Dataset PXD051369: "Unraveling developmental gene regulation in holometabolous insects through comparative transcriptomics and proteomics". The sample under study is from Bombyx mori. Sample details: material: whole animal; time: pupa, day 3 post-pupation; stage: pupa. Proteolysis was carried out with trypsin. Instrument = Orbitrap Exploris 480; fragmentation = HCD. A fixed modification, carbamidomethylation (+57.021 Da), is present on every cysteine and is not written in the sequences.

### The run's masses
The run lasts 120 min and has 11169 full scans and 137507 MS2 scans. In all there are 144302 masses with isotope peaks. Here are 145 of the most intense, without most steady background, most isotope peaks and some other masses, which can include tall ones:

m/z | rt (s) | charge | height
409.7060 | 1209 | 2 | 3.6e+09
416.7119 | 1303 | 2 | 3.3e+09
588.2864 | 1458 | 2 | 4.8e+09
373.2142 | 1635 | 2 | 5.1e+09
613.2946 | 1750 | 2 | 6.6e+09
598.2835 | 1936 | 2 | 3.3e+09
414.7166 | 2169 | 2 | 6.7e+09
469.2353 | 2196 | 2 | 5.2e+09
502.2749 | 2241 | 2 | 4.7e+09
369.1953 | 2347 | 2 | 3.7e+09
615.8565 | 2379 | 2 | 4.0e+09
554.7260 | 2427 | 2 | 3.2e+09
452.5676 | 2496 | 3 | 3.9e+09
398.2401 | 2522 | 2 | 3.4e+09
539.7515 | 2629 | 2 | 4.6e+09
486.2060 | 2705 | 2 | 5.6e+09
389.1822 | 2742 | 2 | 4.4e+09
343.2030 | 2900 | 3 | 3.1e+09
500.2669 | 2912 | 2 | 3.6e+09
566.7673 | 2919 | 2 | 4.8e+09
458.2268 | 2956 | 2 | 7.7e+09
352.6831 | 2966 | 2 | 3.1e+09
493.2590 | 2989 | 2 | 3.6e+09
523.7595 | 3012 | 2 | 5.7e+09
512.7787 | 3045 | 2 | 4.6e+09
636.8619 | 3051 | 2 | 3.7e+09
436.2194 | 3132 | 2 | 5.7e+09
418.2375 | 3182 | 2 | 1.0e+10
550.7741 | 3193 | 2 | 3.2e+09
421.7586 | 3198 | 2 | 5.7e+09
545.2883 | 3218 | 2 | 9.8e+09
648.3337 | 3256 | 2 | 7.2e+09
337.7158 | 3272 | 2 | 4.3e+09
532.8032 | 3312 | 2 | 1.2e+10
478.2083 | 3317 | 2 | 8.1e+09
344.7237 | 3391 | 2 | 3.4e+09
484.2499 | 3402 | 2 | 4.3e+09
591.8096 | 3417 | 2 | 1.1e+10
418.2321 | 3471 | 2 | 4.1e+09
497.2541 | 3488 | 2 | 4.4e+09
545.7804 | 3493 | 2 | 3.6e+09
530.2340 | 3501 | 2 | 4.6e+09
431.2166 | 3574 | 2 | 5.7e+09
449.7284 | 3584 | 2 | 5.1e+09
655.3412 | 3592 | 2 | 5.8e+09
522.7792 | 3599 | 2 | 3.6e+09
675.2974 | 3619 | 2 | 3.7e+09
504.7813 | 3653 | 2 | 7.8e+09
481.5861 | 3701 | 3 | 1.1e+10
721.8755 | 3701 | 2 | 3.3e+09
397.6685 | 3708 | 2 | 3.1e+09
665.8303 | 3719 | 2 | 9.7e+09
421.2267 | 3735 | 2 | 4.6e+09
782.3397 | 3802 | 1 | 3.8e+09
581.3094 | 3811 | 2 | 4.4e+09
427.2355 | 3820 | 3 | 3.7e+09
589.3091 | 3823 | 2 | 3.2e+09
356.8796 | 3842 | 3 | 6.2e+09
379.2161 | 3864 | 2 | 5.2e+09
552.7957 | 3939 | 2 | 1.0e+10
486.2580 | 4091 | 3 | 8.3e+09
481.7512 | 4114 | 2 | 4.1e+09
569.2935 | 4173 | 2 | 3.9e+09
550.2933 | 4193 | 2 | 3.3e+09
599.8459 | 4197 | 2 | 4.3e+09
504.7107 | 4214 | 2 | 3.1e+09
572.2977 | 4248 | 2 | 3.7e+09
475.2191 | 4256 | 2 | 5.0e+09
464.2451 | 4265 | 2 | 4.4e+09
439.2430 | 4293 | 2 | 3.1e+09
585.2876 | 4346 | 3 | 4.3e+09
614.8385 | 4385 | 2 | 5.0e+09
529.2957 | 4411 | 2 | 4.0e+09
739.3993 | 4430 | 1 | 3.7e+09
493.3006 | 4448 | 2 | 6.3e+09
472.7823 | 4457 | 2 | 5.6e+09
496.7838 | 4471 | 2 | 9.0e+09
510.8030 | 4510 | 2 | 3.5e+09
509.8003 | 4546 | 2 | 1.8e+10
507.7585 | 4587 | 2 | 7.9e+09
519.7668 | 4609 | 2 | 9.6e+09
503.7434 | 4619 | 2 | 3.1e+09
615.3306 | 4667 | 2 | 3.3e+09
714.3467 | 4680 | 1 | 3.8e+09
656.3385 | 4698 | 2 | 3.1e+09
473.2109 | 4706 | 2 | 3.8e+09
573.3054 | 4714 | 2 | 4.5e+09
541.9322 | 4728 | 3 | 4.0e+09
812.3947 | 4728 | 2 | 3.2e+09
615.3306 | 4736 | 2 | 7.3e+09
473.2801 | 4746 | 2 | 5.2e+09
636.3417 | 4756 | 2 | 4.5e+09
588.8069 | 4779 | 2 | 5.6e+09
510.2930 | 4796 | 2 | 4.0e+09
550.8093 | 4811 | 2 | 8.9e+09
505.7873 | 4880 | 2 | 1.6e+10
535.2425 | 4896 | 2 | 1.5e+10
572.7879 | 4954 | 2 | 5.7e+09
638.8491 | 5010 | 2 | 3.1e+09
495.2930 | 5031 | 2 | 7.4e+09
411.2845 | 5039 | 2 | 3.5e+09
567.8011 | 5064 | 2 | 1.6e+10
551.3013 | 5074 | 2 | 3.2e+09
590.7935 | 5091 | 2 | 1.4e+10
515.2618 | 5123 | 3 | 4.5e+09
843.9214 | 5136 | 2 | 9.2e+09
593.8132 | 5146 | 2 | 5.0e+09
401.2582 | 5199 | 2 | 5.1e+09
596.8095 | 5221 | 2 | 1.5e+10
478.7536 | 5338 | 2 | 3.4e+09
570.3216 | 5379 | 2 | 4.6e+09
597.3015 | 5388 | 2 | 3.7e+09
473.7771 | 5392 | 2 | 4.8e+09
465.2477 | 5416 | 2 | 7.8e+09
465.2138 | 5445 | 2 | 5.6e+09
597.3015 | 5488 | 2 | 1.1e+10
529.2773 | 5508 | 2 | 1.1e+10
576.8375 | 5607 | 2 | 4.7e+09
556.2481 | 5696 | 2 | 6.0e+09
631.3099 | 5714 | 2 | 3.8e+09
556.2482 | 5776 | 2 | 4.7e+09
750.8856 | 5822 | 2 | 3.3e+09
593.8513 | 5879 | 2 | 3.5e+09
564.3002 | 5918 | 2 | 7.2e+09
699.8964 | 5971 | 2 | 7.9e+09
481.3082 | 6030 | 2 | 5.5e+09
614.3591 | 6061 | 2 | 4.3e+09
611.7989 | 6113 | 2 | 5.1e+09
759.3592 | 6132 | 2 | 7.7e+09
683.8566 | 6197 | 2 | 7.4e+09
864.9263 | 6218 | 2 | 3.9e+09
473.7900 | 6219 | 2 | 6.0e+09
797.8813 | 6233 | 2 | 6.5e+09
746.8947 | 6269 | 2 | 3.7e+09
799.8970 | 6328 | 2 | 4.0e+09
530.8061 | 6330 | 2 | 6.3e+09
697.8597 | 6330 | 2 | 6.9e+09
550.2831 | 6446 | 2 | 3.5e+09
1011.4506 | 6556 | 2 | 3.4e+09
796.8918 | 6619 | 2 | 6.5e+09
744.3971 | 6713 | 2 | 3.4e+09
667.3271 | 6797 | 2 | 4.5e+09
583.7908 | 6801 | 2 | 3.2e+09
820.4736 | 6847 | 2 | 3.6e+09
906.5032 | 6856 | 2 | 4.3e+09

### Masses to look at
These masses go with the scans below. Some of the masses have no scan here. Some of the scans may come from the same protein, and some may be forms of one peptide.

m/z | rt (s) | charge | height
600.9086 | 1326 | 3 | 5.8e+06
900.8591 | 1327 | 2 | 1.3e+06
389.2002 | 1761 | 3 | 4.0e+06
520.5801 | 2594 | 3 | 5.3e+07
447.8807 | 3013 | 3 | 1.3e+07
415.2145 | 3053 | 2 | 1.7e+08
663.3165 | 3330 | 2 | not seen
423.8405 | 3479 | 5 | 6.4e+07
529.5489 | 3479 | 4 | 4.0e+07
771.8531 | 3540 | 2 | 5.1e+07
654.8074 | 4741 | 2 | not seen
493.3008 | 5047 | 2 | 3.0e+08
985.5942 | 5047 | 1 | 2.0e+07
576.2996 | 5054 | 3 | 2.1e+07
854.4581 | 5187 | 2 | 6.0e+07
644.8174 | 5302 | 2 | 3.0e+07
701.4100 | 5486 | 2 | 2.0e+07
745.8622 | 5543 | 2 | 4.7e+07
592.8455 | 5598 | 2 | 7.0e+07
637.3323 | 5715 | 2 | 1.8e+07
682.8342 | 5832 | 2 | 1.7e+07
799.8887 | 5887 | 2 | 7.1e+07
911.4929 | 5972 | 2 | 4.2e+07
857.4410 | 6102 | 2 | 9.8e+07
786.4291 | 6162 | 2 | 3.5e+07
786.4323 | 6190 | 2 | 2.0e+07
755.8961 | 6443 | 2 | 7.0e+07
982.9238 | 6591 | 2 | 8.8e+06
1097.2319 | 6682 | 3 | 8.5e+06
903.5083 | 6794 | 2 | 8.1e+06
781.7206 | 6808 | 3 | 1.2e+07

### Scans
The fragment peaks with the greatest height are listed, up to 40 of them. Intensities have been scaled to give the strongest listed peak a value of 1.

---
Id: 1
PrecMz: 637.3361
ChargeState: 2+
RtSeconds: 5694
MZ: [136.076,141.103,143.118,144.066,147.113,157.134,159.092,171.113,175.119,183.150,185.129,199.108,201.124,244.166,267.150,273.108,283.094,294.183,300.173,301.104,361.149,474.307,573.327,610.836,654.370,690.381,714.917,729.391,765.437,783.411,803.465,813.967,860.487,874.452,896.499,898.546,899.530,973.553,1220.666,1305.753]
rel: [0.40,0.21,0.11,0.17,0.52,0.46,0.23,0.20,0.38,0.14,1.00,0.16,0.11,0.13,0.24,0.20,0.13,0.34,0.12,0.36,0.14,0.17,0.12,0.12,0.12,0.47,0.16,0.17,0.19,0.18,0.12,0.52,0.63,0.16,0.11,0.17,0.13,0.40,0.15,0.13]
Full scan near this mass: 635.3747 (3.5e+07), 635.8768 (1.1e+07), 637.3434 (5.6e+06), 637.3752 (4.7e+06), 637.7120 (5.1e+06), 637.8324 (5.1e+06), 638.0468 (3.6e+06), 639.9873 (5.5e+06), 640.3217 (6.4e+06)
Top candidate: (ac)-EELGITDSLVR (85%)
Protein: cystathionine gamma-lyase (692801, Q2F6B7)
Labelled peaks: 144.066: a1 | 175.119: y1 | 273.108: a2 | 283.094: b2-H2O | 301.104: b2 | 474.307: y4 | 690.381: y6 | 803.465: y7 | 860.487: y8

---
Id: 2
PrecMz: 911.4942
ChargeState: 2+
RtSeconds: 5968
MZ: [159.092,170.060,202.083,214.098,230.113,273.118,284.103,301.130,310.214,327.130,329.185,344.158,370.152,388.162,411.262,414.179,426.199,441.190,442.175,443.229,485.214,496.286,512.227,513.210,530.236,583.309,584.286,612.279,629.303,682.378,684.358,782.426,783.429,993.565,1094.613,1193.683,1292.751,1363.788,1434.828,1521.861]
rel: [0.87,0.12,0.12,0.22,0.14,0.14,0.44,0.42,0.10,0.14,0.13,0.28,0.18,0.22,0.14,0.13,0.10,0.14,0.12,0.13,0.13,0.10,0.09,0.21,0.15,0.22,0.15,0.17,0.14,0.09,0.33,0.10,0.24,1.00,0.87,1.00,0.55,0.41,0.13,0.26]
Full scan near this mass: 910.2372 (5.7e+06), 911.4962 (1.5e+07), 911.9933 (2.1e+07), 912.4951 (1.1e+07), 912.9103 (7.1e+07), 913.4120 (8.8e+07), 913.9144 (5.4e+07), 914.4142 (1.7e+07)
Top candidate: WNSAAVVTPIVTSTTFK (99%)
Protein: cystathionine gamma-lyase (692801, Q2F6B7)
Labelled peaks: 159.092: imm. W | 202.083: int. NS | 230.113: int. SAA | 273.118: int. NSA | 284.103: b2-NH3 | 301.130: b2 | 310.214: int. PIV | 329.185: int. SAAV | 344.158: int. NSAA | 370.152: b3-H2O | 388.162: b3 | 411.262: int. VTPI | 441.190: b4-H2O | 442.175: b4-NH3 | 512.227: b5-H2O | 513.210: b5-NH3 | 530.236: b5 | 583.309: y5 | 612.279: b6-NH3 | 629.303: b6 | 684.358: y6 | 783.429: y7 | 993.565: y9 | 1094.613: y10 | 1193.683: y11 | 1292.751: y12 | 1363.788: y13 | 1434.828: y14 | 1521.861: y15

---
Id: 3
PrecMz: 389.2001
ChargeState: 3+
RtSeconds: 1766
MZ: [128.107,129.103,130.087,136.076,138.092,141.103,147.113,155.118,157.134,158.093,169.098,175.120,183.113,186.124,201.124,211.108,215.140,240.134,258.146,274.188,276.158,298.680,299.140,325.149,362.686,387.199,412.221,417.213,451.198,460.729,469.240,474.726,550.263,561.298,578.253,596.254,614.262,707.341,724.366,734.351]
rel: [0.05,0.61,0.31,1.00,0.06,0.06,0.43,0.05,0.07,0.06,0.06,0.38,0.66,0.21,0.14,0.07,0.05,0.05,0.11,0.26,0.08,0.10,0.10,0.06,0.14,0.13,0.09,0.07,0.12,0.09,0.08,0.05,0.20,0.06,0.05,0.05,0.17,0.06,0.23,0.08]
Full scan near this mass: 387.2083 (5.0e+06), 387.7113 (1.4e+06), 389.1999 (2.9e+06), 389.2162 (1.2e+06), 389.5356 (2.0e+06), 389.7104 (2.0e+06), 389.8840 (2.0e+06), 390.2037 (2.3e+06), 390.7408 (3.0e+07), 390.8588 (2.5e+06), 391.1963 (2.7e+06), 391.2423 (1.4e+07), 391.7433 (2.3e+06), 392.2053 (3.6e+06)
Top candidate: EVNVYREEK (99%)
Protein: Peptidase S1 domain-containing protein (A0A8R2R7R7)
Labelled peaks: 129.103: y1-H2O | 130.087: y1-NH3 | 136.076: imm. Y | 147.113: y1 | 201.124: a2 | 211.108: b2-H2O | 258.146: y2-H2O | 276.158: y2 | 325.149: b3-H2O | 362.686: y5(2+) | 412.221: y6(2+) | 460.729: y7-NH3(2+) | 469.240: y7(2+) | 561.298: y4 | 707.341: y5-NH3 | 724.366: y5

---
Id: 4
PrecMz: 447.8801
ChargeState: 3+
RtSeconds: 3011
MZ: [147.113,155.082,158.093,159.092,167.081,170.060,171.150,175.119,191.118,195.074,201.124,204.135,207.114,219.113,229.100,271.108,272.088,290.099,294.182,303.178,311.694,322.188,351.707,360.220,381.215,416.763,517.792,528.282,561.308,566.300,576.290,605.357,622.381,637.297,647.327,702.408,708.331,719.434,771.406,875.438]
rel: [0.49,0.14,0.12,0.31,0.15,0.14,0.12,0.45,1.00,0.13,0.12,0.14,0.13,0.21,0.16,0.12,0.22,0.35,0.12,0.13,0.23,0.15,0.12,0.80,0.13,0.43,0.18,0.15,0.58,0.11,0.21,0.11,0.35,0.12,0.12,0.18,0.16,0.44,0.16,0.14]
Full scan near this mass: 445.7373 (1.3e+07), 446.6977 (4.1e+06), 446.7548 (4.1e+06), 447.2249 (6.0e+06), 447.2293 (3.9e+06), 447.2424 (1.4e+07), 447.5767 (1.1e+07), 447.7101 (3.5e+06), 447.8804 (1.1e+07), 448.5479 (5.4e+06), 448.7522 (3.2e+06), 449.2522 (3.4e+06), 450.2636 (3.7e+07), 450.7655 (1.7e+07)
Top candidate: QM(ox)TGHSGVFSFK (90%)
Protein: cystathionine gamma-lyase (692801, Q2F6B7)
Labelled peaks: 147.113: y1 | 294.182: y2 | 381.215: y3 | 528.282: y4 | 771.406: y7

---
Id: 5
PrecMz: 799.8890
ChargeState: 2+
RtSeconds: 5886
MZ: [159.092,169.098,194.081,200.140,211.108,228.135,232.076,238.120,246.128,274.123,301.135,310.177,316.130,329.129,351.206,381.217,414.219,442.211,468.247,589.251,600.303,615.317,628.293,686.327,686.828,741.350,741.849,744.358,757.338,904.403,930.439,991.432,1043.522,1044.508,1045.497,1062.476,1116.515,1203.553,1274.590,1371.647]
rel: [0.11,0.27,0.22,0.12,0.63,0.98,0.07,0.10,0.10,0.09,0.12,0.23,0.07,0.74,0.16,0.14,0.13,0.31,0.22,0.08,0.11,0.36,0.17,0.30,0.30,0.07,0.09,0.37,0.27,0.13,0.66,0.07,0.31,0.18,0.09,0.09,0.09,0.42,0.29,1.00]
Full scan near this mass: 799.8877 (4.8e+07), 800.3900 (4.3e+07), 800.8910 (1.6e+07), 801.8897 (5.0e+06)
Top candidate: VQPACLWEFSAYK (99%)
Protein: Peptidase S1 domain-containing protein (A0A8R2R7R7)
Labelled peaks: 159.092: imm. W | 169.098: int. PA | 200.140: a2 | 211.108: b2-NH3 | 228.135: b2 | 232.076: int. AC | 246.128: int. CL-CO | 274.123: int. CL | 310.177: y2 | 316.130: int. WE | 329.129: int. PAC | 381.217: y3 | 442.211: int. PACL | 468.247: y4 | 615.317: y5 | 628.293: int. PACLW | 686.327: y11(2+) | 686.828: y11(2+) isotope | 741.350: y12-H2O(2+) | 741.849: y12-H2O(2+) isotope | 744.358: y6 | 757.338: int. PACLWE | 930.439: y7 | 1043.522: y8 | 1203.553: y9 | 1274.590: y10 | 1371.647: y11

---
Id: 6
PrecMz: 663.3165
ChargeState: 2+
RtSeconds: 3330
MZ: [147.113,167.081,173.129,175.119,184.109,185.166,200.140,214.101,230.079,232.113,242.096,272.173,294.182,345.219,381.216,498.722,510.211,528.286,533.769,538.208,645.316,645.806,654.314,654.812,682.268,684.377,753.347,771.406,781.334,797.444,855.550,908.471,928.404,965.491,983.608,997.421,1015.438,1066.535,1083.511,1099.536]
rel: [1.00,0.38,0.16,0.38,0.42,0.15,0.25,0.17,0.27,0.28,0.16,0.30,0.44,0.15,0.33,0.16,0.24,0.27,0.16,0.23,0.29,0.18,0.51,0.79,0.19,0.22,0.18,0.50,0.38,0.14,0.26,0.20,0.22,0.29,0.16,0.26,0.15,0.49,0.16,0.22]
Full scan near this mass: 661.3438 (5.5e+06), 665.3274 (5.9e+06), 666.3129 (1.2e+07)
Compared with scan 4, this peptide measures about 16.00 Da lighter. Recurring here: scan 4's y1, y2, y3, y4 and y7.
Top candidate: QMTGHSGVFSFK (90%)
Protein: cystathionine gamma-lyase (692801, Q2F6B7)
Labelled peaks: 147.113: y1 | 232.113: a2 | 242.096: b2-H2O | 294.182: y2 | 381.216: y3 | 528.286: y4 | 533.769: y10(2+) | 538.208: b5-NH3 | 654.314: parent-H2O(2+) | 654.812: parent-NH3(2+) | 682.268: b7-NH3 | 684.377: y6 | 771.406: y7 | 781.334: b8-NH3 | 908.471: y8 | 928.404: b9-NH3 | 965.491: y9 | 1015.438: b10-NH3 | 1066.535: y10

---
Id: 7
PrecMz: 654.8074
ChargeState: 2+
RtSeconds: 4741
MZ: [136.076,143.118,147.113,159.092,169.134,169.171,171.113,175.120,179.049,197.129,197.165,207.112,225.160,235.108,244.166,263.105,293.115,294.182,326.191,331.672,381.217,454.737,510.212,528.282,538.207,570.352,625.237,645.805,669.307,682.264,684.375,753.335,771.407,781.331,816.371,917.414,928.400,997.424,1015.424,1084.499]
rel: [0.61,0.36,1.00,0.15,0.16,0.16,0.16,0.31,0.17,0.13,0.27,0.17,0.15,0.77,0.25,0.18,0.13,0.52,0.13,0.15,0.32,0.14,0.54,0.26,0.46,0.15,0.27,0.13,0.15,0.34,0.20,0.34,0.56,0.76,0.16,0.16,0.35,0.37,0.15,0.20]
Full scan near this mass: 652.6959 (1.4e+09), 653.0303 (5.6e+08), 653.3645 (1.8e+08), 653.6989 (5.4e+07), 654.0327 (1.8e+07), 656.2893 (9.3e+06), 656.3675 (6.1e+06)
Compared with scan 6, this peptide measures about 17.02 Da lighter. Shared peaks include that scan's y1, y2, y3, y4, y6 and y7.
Top candidate: (pyro)-QMTGHSGVFSFK (99%)
Protein: cystathionine gamma-lyase (692801, Q2F6B7)
Labelled peaks: 147.113: y1 | 207.112: int. FS-CO | 235.108: int. FS | 294.182: y2 | 381.217: y3 | 454.737: y8(2+) | 510.212: a5 | 528.282: y4 | 538.207: b5 | 625.237: b6 | 645.805: parent-H2O(2+) | 682.264: b7 | 684.375: y6 | 753.335: a8 | 771.407: y7 | 781.331: b8 | 928.400: b9 | 997.424: b10-H2O | 1015.424: b10

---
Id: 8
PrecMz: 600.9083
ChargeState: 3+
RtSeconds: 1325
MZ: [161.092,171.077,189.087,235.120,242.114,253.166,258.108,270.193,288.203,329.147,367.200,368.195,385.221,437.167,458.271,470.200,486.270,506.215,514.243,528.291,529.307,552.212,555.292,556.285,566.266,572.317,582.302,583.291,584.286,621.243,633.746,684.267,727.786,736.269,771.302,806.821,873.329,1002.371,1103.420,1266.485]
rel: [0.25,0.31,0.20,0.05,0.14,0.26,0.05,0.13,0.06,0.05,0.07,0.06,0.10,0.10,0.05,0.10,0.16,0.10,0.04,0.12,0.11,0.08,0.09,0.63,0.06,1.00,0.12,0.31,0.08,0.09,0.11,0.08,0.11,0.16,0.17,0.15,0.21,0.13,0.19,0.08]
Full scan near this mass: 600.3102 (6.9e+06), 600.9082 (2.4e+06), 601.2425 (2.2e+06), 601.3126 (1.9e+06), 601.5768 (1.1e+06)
Top candidate: STASSTYTEHDDNCGR (99%)
Protein: Peptidase S1 domain-containing protein (A0A8R2R7R7)
Labelled peaks: 161.092: a2 | 171.077: b2-H2O | 189.087: b2 | 242.114: b3-H2O | 329.147: b4-H2O | 437.167: y7(2+) | 506.215: y4 | 552.212: y9(2+) | 621.243: y5 | 633.746: y10(2+) | 684.267: y11(2+) | 727.786: y12(2+) | 736.269: y6 | 771.302: y13(2+) | 806.821: y14(2+) | 873.329: y7 | 1002.371: y8 | 1103.420: y9 | 1266.485: y10

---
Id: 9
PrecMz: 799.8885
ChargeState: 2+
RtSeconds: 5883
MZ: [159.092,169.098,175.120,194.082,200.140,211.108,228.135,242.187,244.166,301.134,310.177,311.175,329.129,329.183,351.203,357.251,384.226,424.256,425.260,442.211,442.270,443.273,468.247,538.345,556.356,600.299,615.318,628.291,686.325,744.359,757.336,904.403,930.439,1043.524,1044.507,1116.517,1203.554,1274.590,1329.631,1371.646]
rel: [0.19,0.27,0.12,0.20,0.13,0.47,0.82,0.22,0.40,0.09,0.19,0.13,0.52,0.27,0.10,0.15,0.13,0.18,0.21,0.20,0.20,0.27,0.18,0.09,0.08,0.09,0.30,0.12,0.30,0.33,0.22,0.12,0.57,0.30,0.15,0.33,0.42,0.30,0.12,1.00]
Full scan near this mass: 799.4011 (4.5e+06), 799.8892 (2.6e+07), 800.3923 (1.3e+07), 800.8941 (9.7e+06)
The same precursor as scan 5 and at about the same time. Shared peaks include that scan's y5, y6, y7, y8, y9, y10, y11 and y11(2+).
Top candidate: VQPACLWEFSAYK (99%)
Protein: Peptidase S1 domain-containing protein (A0A8R2R7R7)
Labelled peaks: 159.092: imm. W | 169.098: int. PA | 200.140: a2 | 211.108: b2-NH3 | 228.135: b2 | 310.177: y2 | 329.129: int. PAC | 442.211: int. PACL | 468.247: y4 | 615.318: y5 | 628.291: int. PACLW | 686.325: y11(2+) | 744.359: y6 | 757.336: int. PACLWE | 930.439: y7 | 1043.524: y8 | 1203.554: y9 | 1274.590: y10 | 1371.646: y11

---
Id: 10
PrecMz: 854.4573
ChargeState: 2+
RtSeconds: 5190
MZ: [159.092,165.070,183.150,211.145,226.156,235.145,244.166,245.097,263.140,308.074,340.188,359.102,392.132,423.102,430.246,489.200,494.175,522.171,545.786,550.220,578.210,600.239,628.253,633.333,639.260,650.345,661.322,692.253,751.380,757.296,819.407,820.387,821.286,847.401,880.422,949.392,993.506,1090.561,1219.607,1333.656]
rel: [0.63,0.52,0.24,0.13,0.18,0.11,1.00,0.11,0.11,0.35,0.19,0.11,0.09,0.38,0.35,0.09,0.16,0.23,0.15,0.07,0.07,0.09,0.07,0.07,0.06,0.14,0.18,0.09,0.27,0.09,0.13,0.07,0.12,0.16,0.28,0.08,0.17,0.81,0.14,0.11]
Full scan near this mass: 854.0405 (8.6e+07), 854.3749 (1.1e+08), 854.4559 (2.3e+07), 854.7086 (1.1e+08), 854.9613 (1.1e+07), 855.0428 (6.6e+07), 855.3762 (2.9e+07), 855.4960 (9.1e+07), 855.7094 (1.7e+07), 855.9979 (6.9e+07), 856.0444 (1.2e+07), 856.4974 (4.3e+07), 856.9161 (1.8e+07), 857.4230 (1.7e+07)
Top candidate: YVLTAAQCVTNLGVAK (60%)
Protein: Peptidase S1 domain-containing protein (A0A8R2R7R7), if the peptide is right
Labelled peaks: 235.145: a2 | 263.140: b2

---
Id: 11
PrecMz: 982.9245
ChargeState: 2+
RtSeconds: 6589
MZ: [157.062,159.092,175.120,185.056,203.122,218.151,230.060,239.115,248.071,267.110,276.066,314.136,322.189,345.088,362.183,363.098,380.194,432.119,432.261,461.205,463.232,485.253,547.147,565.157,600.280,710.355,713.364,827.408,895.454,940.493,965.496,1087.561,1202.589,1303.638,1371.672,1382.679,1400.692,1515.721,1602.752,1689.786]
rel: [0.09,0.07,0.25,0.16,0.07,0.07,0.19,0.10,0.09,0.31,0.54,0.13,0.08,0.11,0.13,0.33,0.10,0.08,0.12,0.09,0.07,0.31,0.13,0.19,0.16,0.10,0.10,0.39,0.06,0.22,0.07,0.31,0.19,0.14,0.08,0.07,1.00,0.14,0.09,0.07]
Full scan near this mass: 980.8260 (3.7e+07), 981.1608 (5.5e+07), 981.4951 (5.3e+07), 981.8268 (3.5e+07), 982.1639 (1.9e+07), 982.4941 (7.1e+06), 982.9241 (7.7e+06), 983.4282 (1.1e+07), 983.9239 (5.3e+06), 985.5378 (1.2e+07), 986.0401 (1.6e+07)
Top candidate: CDSSDPTDFINLDYFR (99%)
Protein: Peptidase S1 domain-containing protein (A0A8R2R7R7)
Labelled peaks: 175.120: y1 | 248.071: a2 | 276.066: b2 | 314.136: int. DPT | 322.189: y2 | 345.088: b3-H2O | 363.098: b3 | 432.119: b4-H2O | 461.205: int. PTDF | 485.253: y3 | 547.147: b5-H2O | 565.157: b5 | 600.280: y4 | 713.364: y5 | 827.408: y6 | 940.493: y7 | 1087.561: y8 | 1202.589: y9 | 1303.638: y10 | 1382.679: y11-H2O | 1400.692: y11 | 1515.721: y12 | 1602.752: y13 | 1689.786: y14

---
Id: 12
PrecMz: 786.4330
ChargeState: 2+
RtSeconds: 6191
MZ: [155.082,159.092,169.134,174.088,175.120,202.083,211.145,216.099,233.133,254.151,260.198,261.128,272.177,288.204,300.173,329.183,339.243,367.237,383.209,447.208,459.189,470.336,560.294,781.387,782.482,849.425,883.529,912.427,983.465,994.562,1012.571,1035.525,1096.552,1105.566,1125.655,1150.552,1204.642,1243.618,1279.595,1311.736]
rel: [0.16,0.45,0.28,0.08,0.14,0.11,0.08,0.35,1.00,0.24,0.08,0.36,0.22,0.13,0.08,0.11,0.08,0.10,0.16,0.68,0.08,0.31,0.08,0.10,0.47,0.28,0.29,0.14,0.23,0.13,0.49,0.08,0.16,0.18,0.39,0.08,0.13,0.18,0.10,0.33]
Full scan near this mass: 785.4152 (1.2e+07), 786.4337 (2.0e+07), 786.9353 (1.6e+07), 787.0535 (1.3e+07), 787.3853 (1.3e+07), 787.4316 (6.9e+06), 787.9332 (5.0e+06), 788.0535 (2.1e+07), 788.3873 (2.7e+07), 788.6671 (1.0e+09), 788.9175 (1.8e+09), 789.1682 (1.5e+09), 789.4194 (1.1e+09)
Top candidate: M(ox)IWIETPTNPLLK (99%)
Protein: cystathionine gamma-lyase (692801, Q2F6B7)
Labelled peaks: 159.092: imm. W | 211.145: int. PL | 233.133: a2 | 260.198: y2 | 261.128: b2 | 272.177: int. IW-CO | 300.173: int. IW | 383.209: b3-CH4SO | 447.208: b3 | 470.336: y4 | 560.294: b4 | 782.482: y7 | 883.529: y8 | 994.562: y9-H2O | 1012.571: y9 | 1125.655: y10 | 1311.736: y11
Likely interfering peptide: SQIFLAMSTAAEFR, 2+, precursor 786.40. Ions: 175.120: y1 | 216.099: b2 | 329.183: b3 | 781.387: y7 | 912.427: y8 | 983.465: y9 | 1096.552: y10 | 1243.618: y11

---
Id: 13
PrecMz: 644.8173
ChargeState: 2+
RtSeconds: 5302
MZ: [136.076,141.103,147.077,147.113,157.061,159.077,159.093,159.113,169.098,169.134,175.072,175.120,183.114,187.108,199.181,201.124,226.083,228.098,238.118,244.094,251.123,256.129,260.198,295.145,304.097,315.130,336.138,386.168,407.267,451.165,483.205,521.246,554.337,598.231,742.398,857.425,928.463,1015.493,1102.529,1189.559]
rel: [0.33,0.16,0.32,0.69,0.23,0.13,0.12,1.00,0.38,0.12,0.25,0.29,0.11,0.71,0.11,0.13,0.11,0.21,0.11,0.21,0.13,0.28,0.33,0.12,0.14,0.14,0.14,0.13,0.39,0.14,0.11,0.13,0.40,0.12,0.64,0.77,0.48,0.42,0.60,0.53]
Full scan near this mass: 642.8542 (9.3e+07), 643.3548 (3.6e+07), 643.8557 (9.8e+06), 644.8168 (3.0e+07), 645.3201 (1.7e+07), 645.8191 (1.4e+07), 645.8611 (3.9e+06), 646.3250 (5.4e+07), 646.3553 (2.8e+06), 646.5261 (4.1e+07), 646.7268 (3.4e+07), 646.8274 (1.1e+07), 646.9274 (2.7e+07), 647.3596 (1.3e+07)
Top candidate: VSSSADGMFFIK (99%)
Protein: Peptidase S1 domain-containing protein (A0A8R2R7R7)
Labelled peaks: 147.077: int. SS-CO | 147.113: y1 | 157.061: int. SS-H2O | 159.077: int. SA | 159.113: a2 | 169.098: b2-H2O | 175.072: int. SS | 187.108: b2 | 244.094: int. ADG | 256.129: b3-H2O | 260.198: y2 | 295.145: int. FF | 304.097: int. DGM | 336.138: int. GMF | 407.267: y3 | 451.165: int. DGMF | 483.205: int. GMFF | 554.337: y4 | 742.398: y6 | 857.425: y7 | 928.463: y8 | 1015.493: y9 | 1102.529: y10 | 1189.559: y11

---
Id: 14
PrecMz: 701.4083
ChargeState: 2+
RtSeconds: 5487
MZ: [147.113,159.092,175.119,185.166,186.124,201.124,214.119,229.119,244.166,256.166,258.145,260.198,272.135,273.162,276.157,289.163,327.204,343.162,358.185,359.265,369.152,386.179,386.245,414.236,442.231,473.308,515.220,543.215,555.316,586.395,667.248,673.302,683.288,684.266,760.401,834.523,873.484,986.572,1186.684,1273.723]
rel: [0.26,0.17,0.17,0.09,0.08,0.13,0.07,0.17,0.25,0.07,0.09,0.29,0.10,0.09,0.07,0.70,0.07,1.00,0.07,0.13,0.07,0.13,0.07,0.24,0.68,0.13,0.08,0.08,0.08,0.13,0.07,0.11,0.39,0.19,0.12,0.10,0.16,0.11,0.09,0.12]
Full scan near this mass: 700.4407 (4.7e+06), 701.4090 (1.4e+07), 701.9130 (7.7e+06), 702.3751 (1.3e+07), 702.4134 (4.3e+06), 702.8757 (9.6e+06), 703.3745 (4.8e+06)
Top candidate: KSSLIIANWLEK (99%)
Protein: cystathionine gamma-lyase (692801, Q2F6B7)
Labelled peaks: 147.113: y1 | 159.092: imm. W | 258.145: y2-H2O | 276.157: y2 | 555.316: b10-NH3(2+) | 760.401: y6 | 873.484: y7 | 986.572: y8 | 1186.684: y10 | 1273.723: y11

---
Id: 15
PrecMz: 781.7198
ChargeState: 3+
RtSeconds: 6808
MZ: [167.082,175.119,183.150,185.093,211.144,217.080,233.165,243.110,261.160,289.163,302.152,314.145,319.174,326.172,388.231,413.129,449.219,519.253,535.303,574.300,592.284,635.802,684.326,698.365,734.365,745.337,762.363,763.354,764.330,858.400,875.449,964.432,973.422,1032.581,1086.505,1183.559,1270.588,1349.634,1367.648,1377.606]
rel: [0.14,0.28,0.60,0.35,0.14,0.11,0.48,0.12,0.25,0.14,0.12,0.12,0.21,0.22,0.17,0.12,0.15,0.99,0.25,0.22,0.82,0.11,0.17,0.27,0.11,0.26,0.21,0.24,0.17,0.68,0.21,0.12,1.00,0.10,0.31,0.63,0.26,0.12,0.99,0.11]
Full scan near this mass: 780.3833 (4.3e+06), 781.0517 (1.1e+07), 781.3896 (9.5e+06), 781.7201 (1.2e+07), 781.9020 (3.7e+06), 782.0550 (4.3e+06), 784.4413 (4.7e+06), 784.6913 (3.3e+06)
Top candidate: FLQNAMGIVPSPIDCYFVNR via the M+2 peak (99%)
Protein: cystathionine gamma-lyase (692801, Q2F6B7)
Labelled peaks: 167.082: int. PS-H2O | 175.119: y1 | 183.150: int. PI-CO | 185.093: int. PS | 211.144: int. PI | 233.165: a2 | 243.110: int. QN | 261.160: b2 | 289.163: y2 | 302.152: int. MGI | 314.145: int. QNA | 326.172: int. PID | 388.231: y3 | 535.303: y4 | 574.300: b5 | 592.284: y9(2+) | 635.802: y10(2+) | 684.326: y11(2+) | 698.365: y5 | 734.365: a7 | 745.337: b7-NH3 | 762.363: b7 | 858.400: y6 | 875.449: b8 | 973.422: y7 | 1086.505: y8 | 1183.559: y9 | 1270.588: y10 | 1349.634: y11-H2O | 1367.648: y11

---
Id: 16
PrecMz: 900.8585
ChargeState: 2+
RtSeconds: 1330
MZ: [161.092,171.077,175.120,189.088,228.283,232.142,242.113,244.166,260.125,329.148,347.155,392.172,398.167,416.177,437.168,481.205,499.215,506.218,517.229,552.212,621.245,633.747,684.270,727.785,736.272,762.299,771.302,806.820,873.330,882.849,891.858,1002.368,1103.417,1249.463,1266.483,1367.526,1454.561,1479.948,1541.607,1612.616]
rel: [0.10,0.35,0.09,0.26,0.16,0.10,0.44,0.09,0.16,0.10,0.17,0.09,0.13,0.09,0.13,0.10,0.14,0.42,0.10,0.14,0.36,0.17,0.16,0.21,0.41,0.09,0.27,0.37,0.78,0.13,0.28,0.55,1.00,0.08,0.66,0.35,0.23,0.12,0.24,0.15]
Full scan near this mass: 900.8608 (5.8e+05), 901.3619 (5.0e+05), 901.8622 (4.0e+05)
Same neutral mass as scan 8, in a different charge state and at about the same time. Shared peaks include that scan's y9, y9(2+), y10, y10(2+), y11(2+), y12(2+), y13(2+) and y14(2+).
Top candidate: STASSTYTEHDDNCGR (99%)
Protein: Peptidase S1 domain-containing protein (A0A8R2R7R7)
Labelled peaks: 161.092: a2 | 171.077: b2-H2O | 175.120: y1 | 189.088: b2 | 232.142: y2 | 242.113: b3-H2O | 260.125: b3 | 329.148: b4-H2O | 347.155: b4 | 392.172: y3 | 416.177: b5-H2O | 506.218: y4 | 517.229: b6-H2O | 552.212: y9(2+) | 621.245: y5 | 633.747: y10(2+) | 684.270: y11(2+) | 727.785: y12(2+) | 736.272: y6 | 762.299: y13-H2O(2+) | 771.302: y13(2+) | 806.820: y14(2+) | 873.330: y7 | 891.858: parent-H2O(2+) | 1002.368: y8 | 1103.417: y9 | 1249.463: y10-NH3 | 1266.483: y10 | 1367.526: y11 | 1454.561: y12 | 1541.607: y13 | 1612.616: y14

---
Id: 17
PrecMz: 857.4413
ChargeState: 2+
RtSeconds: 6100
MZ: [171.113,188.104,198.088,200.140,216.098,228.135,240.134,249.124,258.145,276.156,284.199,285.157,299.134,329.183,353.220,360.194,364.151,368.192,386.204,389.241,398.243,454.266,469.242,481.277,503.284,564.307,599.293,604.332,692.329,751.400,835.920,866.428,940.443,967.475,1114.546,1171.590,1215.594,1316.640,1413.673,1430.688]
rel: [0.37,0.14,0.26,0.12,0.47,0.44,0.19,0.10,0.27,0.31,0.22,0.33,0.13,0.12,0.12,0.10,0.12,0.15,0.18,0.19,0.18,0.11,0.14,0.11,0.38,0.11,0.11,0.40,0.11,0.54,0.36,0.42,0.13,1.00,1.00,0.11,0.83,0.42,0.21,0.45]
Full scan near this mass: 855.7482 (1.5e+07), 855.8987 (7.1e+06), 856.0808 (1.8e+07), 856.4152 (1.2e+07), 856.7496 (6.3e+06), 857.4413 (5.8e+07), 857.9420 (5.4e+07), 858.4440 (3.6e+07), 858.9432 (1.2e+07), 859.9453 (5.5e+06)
Top candidate: LGINTTFTDFTNIEK (99%)
Protein: cystathionine gamma-lyase (692801, Q2F6B7)
Labelled peaks: 171.113: b2 | 188.104: int. NT-CO | 198.088: int. NT-H2O | 200.140: int. IN-CO | 216.098: int. NT | 228.135: int. IN | 249.124: int. TF | 258.145: y2-H2O | 276.156: y2 | 284.199: b3 | 285.157: int. GIN | 329.183: int. INT | 364.151: int. FTD | 386.204: int. GINT | 389.241: y3 | 398.243: b4 | 481.277: b5-H2O | 503.284: y4 | 599.293: y10-H2O(2+) | 604.332: y5 | 751.400: y6 | 866.428: y7 | 967.475: y8 | 1114.546: y9 | 1215.594: y10 | 1316.640: y11 | 1430.688: y12

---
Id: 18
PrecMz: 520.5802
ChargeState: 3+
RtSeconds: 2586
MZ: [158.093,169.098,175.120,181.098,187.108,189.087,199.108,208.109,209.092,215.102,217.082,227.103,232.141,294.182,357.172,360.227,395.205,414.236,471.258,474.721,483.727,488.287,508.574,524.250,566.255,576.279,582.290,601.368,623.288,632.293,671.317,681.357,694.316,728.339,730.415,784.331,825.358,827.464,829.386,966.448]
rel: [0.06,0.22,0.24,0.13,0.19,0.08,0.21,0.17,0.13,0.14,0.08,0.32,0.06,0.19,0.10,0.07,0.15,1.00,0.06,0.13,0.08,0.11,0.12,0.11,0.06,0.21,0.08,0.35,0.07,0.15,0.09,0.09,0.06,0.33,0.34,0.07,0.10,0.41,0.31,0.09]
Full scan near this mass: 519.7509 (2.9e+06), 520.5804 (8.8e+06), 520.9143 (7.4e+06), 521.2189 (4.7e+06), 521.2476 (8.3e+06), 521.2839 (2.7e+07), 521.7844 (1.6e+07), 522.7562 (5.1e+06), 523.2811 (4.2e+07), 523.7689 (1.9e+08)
Top candidate: QPAPAEHTGFEYGR (99%)
Protein: cystathionine gamma-lyase (692801, Q2F6B7)
Labelled peaks: 158.093: y1-NH3 | 175.120: y1 | 208.109: b2-H2O | 209.092: b2-NH3 | 232.141: y2 | 357.172: b7-H2O(2+) | 395.205: y3 | 474.721: y8-H2O(2+) | 483.727: y8(2+) | 524.250: y4 | 576.279: b6-H2O | 623.288: y11-H2O(2+) | 632.293: y11(2+) | 671.317: y5 | 728.339: y6 | 829.386: y7 | 966.448: y8

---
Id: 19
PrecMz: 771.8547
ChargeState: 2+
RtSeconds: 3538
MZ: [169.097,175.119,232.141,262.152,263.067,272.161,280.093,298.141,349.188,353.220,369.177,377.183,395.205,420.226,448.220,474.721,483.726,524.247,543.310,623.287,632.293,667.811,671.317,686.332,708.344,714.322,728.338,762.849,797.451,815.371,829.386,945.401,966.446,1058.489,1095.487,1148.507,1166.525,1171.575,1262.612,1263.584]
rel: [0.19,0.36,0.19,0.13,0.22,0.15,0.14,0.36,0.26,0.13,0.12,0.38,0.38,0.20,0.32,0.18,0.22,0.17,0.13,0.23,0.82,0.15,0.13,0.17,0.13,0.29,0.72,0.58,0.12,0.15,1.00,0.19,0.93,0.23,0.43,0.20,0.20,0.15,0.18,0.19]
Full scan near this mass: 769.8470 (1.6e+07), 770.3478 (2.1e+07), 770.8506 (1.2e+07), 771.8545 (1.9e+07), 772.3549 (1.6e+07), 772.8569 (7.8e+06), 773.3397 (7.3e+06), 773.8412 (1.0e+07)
Relative to scan 18, the neutral mass is about 17.02 Da lighter. The peaks in common include scan 18's y3, y4, y5, y6, y7, y8, y8(2+) and y11(2+).
Top candidate: (pyro)-QPAPAEHTGFEYGR (99%)
Protein: cystathionine gamma-lyase (692801, Q2F6B7)
Labelled peaks: 169.097: int. PA | 175.119: y1 | 232.141: y2 | 298.141: int. PAE | 349.188: a4 | 369.177: int. APAE | 377.183: b4 | 395.205: y3 | 420.226: a5 | 448.220: b5 | 474.721: y8-H2O(2+) | 483.726: y8(2+) | 524.247: y4 | 623.287: y11-H2O(2+) | 632.293: y11(2+) | 667.811: y12(2+) | 671.317: y5 | 686.332: a7 | 714.322: b7 | 728.338: y6 | 762.849: parent-H2O(2+) | 815.371: b8 | 829.386: y7 | 966.446: y8 | 1095.487: y9 | 1148.507: b11 | 1166.525: y10 | 1263.584: y11

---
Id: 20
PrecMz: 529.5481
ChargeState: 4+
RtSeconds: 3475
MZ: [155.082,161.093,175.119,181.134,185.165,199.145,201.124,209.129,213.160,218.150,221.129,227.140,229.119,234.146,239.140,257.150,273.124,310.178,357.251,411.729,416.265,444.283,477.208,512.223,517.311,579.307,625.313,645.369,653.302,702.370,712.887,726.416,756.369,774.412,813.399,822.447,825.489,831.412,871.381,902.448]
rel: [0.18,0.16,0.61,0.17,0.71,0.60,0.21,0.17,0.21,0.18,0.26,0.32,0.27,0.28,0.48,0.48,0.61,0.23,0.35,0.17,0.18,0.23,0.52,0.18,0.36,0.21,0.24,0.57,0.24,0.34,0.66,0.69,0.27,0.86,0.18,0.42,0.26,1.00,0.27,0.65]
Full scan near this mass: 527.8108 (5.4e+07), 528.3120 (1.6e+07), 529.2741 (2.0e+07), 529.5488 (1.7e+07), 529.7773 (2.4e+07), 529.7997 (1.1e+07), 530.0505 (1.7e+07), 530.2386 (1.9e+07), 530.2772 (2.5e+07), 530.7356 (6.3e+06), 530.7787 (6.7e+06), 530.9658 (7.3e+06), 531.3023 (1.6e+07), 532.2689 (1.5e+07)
Top candidate: IVEVLHPGLPTHPQHEIAK (90%)
Protein: cystathionine gamma-lyase (692801, Q2F6B7)
Labelled peaks: 185.165: a2 | 201.124: y2-NH3 | 213.160: b2 | 218.150: y2 | 411.729: y7(2+) | 579.307: y10(2+) | 712.887: y13(2+) | 822.447: y7

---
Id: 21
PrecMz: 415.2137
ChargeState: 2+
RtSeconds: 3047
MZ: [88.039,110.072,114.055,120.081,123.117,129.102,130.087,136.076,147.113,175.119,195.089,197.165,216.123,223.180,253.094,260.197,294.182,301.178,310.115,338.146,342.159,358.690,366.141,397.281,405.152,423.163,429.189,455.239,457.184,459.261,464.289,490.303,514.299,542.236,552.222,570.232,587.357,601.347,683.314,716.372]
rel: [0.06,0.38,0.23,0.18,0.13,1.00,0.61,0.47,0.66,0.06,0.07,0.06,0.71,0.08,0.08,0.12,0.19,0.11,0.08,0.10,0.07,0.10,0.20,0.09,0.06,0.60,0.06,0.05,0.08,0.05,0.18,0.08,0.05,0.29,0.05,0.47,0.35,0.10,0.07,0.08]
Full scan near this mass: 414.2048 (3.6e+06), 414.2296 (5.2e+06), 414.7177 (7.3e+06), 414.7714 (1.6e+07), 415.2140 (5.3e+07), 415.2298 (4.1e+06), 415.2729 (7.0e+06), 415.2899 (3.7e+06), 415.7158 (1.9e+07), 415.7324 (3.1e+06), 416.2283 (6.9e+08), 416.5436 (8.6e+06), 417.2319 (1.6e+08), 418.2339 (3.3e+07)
Top candidate: (ac)-ADHGFLK (99%)
Protein: cystathionine gamma-lyase (692801, Q2F6B7)
Labelled peaks: 88.039: imm. D | 110.072: imm. H | 114.055: b1 | 120.081: imm. F | 129.102: y1-H2O | 130.087: y1-NH3 | 147.113: y1 | 195.089: int. HG | 253.094: int. DH | 260.197: y2 | 301.178: y5(2+) | 310.115: int. DHG | 338.146: a3 | 342.159: b6(2+) | 358.690: y6(2+) | 366.141: b3 | 405.152: b4-H2O | 423.163: b4 | 455.239: int. HGFL | 457.184: int. DHGF | 464.289: y4 | 542.236: a5 | 552.222: b5-H2O | 570.232: b5 | 601.347: y5 | 683.314: b6 | 716.372: y6

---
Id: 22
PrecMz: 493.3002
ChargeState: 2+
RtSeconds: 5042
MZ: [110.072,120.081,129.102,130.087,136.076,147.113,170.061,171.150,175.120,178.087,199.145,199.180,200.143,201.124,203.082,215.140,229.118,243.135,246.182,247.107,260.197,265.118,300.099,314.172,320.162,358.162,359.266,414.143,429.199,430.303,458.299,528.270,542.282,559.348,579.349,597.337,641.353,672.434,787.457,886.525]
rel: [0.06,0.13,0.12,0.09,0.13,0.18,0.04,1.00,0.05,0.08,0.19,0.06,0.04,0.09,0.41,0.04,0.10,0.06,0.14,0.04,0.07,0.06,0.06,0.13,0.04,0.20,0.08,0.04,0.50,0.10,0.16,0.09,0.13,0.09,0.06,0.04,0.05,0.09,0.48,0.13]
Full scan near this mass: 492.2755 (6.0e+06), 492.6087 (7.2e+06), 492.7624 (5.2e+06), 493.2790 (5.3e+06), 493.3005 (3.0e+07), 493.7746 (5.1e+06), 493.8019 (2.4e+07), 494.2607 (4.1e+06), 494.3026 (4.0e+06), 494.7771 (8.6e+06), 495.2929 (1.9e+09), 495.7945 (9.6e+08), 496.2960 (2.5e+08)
Top candidate: VVDIEAIVK (99%)
Protein: cystathionine gamma-lyase (692801, Q2F6B7)
Labelled peaks: 129.102: y1-H2O | 130.087: y1-NH3 | 147.113: y1 | 171.150: a2 | 199.145: b2 | 201.124: int. DI-CO | 215.140: int. IE-CO | 229.118: int. DI | 243.135: int. IE | 246.182: y2 | 314.172: b3 | 358.162: int. DIE | 359.266: y3 | 429.199: int. DIEA | 430.303: y4 | 559.348: y5 | 672.434: y6 | 787.457: y7 | 886.525: y8

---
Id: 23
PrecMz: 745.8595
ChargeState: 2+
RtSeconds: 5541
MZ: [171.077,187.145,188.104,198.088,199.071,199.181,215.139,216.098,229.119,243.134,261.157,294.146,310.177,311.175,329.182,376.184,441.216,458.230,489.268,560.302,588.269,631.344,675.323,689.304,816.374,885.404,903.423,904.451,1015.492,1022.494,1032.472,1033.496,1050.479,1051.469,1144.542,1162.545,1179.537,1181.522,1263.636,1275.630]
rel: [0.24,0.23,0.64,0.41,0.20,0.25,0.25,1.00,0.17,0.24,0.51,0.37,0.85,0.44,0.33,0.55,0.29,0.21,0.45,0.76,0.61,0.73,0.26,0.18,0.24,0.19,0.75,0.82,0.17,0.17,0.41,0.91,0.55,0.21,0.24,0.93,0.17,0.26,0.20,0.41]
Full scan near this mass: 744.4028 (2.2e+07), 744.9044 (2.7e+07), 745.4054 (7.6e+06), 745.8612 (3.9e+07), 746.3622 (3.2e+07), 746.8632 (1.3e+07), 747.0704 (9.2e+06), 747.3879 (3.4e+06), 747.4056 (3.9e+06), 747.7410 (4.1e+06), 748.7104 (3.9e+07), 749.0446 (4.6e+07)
Top candidate: NTLEECLAALDGGK (99%)
Protein: cystathionine gamma-lyase (692801, Q2F6B7)
Labelled peaks: 187.145: int. TL-CO | 188.104: a2 | 198.088: b2-H2O | 199.071: b2-NH3 | 215.139: int. TL | 216.098: b2 | 229.119: int. LD | 243.134: int. LE | 261.157: y3 | 311.175: b3-H2O | 329.182: b3 | 376.184: y4 | 458.230: b4 | 489.268: y5 | 560.302: y6 | 631.344: y7 | 904.451: y9 | 1015.492: y10-H2O | 1033.496: y10 | 1144.542: y11-H2O | 1162.545: y11 | 1275.630: y12

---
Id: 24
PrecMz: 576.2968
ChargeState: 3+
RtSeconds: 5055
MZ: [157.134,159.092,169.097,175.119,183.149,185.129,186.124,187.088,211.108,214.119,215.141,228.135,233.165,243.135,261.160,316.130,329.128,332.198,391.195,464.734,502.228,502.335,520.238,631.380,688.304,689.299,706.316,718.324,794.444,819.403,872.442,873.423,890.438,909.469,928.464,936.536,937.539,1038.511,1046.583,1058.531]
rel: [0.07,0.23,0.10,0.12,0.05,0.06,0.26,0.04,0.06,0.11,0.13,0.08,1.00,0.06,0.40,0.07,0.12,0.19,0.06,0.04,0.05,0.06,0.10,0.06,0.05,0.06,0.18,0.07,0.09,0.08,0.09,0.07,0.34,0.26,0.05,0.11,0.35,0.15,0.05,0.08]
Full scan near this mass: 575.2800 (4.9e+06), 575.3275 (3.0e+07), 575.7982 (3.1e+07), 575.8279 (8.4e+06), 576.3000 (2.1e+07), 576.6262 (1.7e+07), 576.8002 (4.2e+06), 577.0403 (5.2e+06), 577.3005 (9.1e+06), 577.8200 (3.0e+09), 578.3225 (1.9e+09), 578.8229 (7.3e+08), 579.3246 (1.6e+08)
Top candidate: VQPACLWEFSAYKK (60%)
Protein: Peptidase S1 domain-containing protein (A0A8R2R7R7), if the peptide is right
Labelled peaks: 159.092: imm. W | 211.108: b2-NH3 | 228.135: b2 | 872.442: y7 | 1058.531: y8

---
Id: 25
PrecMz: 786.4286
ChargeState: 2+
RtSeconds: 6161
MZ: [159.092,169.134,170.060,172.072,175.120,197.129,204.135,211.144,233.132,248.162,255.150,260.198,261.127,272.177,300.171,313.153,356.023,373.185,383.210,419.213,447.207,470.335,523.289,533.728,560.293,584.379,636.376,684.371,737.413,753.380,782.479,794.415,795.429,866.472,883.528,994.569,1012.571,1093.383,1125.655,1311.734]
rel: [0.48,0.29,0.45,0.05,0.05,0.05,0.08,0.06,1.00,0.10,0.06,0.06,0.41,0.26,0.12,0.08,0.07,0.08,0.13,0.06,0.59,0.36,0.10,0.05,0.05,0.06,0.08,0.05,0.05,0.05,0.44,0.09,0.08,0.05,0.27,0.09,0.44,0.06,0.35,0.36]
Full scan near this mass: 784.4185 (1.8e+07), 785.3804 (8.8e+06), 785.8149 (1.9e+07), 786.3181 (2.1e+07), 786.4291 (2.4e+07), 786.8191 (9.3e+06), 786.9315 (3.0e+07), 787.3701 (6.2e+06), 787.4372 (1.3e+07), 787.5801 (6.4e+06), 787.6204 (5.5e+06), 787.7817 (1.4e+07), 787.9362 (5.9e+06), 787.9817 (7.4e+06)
Same precursor as scan 12. The peaks in common include that scan's b4, y2, y4, y7, y8, y9, y10 and y11.
Top candidate: M(ox)IWIETPTNPLLK (99%)
Protein: cystathionine gamma-lyase (692801, Q2F6B7)
Labelled peaks: 159.092: imm. W | 197.129: b2-CH4SO | 211.144: int. PL | 233.132: a2 | 260.198: y2 | 261.127: b2 | 272.177: int. IW-CO | 300.171: int. IW | 313.153: int. PTN | 383.210: b3-CH4SO | 419.213: a3 | 447.207: b3 | 470.335: y4 | 523.289: int. PTNPL | 560.293: b4 | 584.379: y5 | 636.376: int. PTNPLL | 782.479: y7 | 883.528: y8 | 994.569: y9-H2O | 1012.571: y9 | 1125.655: y10 | 1311.734: y11

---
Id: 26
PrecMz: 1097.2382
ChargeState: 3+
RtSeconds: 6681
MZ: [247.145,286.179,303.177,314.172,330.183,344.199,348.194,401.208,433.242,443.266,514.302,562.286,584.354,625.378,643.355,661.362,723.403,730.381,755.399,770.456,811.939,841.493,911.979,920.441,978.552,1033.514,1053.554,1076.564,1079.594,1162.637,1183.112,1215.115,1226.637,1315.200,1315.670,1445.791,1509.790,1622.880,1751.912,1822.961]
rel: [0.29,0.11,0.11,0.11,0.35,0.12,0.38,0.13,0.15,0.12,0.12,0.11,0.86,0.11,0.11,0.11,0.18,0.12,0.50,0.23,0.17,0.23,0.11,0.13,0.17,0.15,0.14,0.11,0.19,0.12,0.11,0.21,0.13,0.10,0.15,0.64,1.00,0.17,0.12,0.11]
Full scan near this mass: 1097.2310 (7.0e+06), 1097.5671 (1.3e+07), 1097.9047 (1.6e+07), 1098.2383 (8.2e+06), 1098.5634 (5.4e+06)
Top candidate: VFTLAESLGGYESLAELPSVM(ox)THASVPALQR (90%)
Protein: cystathionine gamma-lyase (692801, Q2F6B7)
Labelled peaks: 247.145: b2 | 286.179: int. TLA | 303.177: y2 | 314.172: int. LAE | 330.183: b3-H2O | 348.194: b3 | 443.266: b4-H2O | 514.302: b5-H2O | 584.354: y5 | 643.355: b6-H2O | 661.362: b6 | 723.403: y14-CH4SO(2+) | 730.381: b7-H2O | 755.399: y14(2+) | 770.456: y7 | 811.939: y15(2+) | 841.493: y8 | 911.979: y17(2+) | 978.552: y9 | 1076.564: y20(2+) | 1079.594: y10 | 1162.637: y11-CH4SO | 1183.112: y23-CH4SO(2+) | 1215.115: y23(2+) | 1226.637: y11 | 1445.791: y14-CH4SO | 1509.790: y14 | 1622.880: y15 | 1751.912: y16 | 1822.961: y17

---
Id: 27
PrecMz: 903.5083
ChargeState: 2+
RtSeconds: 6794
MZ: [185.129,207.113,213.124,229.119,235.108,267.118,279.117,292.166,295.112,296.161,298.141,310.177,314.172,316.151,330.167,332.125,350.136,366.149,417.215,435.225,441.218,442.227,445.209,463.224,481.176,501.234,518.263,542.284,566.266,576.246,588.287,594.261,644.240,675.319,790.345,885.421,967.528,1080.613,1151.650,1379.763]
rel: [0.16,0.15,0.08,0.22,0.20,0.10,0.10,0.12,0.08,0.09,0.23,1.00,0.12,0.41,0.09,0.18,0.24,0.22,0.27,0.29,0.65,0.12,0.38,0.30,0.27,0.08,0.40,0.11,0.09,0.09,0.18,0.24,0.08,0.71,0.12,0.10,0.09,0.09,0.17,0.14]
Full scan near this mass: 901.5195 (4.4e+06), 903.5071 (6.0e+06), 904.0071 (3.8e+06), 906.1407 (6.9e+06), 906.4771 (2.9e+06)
Top candidate: none found

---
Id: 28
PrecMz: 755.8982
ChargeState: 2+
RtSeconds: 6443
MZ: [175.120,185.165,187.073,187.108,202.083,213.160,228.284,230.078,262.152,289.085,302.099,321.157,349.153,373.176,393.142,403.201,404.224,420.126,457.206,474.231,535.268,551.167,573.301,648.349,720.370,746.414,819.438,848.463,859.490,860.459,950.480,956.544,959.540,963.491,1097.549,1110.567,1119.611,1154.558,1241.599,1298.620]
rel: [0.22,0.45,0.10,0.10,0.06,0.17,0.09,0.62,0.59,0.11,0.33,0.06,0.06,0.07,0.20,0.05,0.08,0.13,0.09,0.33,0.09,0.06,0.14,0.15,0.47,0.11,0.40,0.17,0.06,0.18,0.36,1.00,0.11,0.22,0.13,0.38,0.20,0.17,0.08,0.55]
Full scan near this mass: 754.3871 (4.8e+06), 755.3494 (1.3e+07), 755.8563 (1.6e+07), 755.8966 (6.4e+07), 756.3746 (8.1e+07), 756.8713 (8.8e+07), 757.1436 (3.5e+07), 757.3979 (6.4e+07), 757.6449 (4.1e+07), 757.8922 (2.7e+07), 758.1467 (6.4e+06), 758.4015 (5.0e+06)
Top candidate: LVGSGFMVFVPDSR (90%)
Protein: Peptidase S1 domain-containing protein (A0A8R2R7R7)
Labelled peaks: 175.120: y1 | 185.165: a2 | 202.083: int. GSG | 213.160: b2 | 262.152: y2 | 349.153: int. GSGF | 457.206: y4-NH3 | 474.231: y4 | 573.301: y5 | 720.370: y6 | 819.438: y7 | 950.480: y8 | 1097.549: y9 | 1241.599: y11 | 1298.620: y12
Likely interfering peptide: DNYYPITEILDR, 2+, precursor 756.37. Ions: 230.078: b2 | 393.142: b3 | 859.490: y7 | 956.544: y8 | 1119.611: y9

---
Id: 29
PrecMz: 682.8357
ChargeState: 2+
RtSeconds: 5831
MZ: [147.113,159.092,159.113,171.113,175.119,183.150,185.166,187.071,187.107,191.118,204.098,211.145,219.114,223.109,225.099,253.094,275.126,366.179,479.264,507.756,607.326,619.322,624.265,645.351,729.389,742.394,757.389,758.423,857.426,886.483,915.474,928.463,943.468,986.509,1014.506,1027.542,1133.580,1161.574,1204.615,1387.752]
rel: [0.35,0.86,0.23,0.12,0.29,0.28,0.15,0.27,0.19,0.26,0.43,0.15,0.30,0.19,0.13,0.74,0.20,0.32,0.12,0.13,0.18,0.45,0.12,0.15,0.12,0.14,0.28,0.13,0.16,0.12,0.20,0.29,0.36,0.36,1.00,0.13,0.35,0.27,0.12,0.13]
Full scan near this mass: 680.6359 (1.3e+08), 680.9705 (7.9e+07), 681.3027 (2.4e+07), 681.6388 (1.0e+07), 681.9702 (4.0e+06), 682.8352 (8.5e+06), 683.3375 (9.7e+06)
Top candidate: VSSYADGMFFIK (90%)
Protein: a variant or close relative of Peptidase S1 domain-containing protein (A0A8R2R7R7)
Labelled peaks: 147.113: y1 | 159.113: a2 | 187.107: b2 | 742.394: y6 | 857.426: y7 | 928.463: y8

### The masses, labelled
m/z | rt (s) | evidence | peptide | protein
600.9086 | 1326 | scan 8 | STASSTYTEHDDNCGR | Peptidase S1 domain-containing protein (A0A8R2R7R7)
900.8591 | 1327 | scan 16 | STASSTYTEHDDNCGR | Peptidase S1 domain-containing protein (A0A8R2R7R7)
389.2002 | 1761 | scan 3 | EVNVYREEK | Peptidase S1 domain-containing protein (A0A8R2R7R7)
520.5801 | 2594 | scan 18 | QPAPAEHTGFEYGR | cystathionine gamma-lyase (Q2F6B7)
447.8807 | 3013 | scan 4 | QM(ox)TGHSGVFSFK | cystathionine gamma-lyase (Q2F6B7)
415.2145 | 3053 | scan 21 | (ac)-ADHGFLK | cystathionine gamma-lyase (Q2F6B7)
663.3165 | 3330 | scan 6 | QMTGHSGVFSFK | cystathionine gamma-lyase (Q2F6B7)
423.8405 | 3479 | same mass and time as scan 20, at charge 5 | IVEVLHPGLPTHPQHEIAK | cystathionine gamma-lyase (Q2F6B7)
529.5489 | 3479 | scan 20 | IVEVLHPGLPTHPQHEIAK | cystathionine gamma-lyase (Q2F6B7)
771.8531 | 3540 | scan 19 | (pyro)-QPAPAEHTGFEYGR | cystathionine gamma-lyase (Q2F6B7)
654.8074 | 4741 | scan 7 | (pyro)-QMTGHSGVFSFK | cystathionine gamma-lyase (Q2F6B7)
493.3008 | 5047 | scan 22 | VVDIEAIVK | cystathionine gamma-lyase (Q2F6B7)
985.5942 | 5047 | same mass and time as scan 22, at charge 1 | VVDIEAIVK | cystathionine gamma-lyase (Q2F6B7)
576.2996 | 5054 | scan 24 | VQPACLWEFSAYKK (uncertain) | Peptidase S1 domain-containing protein (A0A8R2R7R7), if the peptide is right
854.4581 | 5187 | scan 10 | YVLTAAQCVTNLGVAK (uncertain) | Peptidase S1 domain-containing protein (A0A8R2R7R7), if the peptide is right
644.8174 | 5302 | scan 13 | VSSSADGMFFIK | Peptidase S1 domain-containing protein (A0A8R2R7R7)
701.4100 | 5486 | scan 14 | KSSLIIANWLEK | cystathionine gamma-lyase (Q2F6B7)
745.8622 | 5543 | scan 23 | NTLEECLAALDGGK | cystathionine gamma-lyase (Q2F6B7)
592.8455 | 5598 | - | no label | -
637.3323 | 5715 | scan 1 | (ac)-EELGITDSLVR | cystathionine gamma-lyase (Q2F6B7)
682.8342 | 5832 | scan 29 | VSSYADGMFFIK | a variant or close relative of Peptidase S1 domain-containing protein (A0A8R2R7R7)
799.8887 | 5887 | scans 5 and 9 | VQPACLWEFSAYK | Peptidase S1 domain-containing protein (A0A8R2R7R7)
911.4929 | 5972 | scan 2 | WNSAAVVTPIVTSTTFK | cystathionine gamma-lyase (Q2F6B7)
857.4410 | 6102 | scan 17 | LGINTTFTDFTNIEK | cystathionine gamma-lyase (Q2F6B7)
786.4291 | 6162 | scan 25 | M(ox)IWIETPTNPLLK | cystathionine gamma-lyase (Q2F6B7)
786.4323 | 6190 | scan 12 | M(ox)IWIETPTNPLLK | cystathionine gamma-lyase (Q2F6B7)
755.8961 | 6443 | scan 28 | LVGSGFMVFVPDSR | Peptidase S1 domain-containing protein (A0A8R2R7R7)
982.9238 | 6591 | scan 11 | CDSSDPTDFINLDYFR | Peptidase S1 domain-containing protein (A0A8R2R7R7)
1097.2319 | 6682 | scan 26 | VFTLAESLGGYESLAELPSVM(ox)THASVPALQR | cystathionine gamma-lyase (Q2F6B7)
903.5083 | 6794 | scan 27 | no label | -
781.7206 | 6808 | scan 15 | FLQNAMGIVPSPIDCYFVNR via the M+2 peak | cystathionine gamma-lyase (Q2F6B7)

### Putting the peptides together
- Scans 1, 2, 4, 6, 7, 12, 14, 15, 17, 18, 19, 20, 21, 22, 23, 25 and 26: 13 peptides of cystathionine gamma-lyase (692801, Q2F6B7). These scans cover residues 2-8, 27-57, 64-77, 123-137, 148-169, 233-252, 266-277, 281-299, 301-312 and 329-370 of its 393 residues.
- Scans 3, 5, 8, 9, 11, 13, 16, 28 and 29: 7 peptides of Peptidase S1 domain-containing protein (A0A8R2R7R7) or of its close relatives. Scans 10 and 24 may belong here too.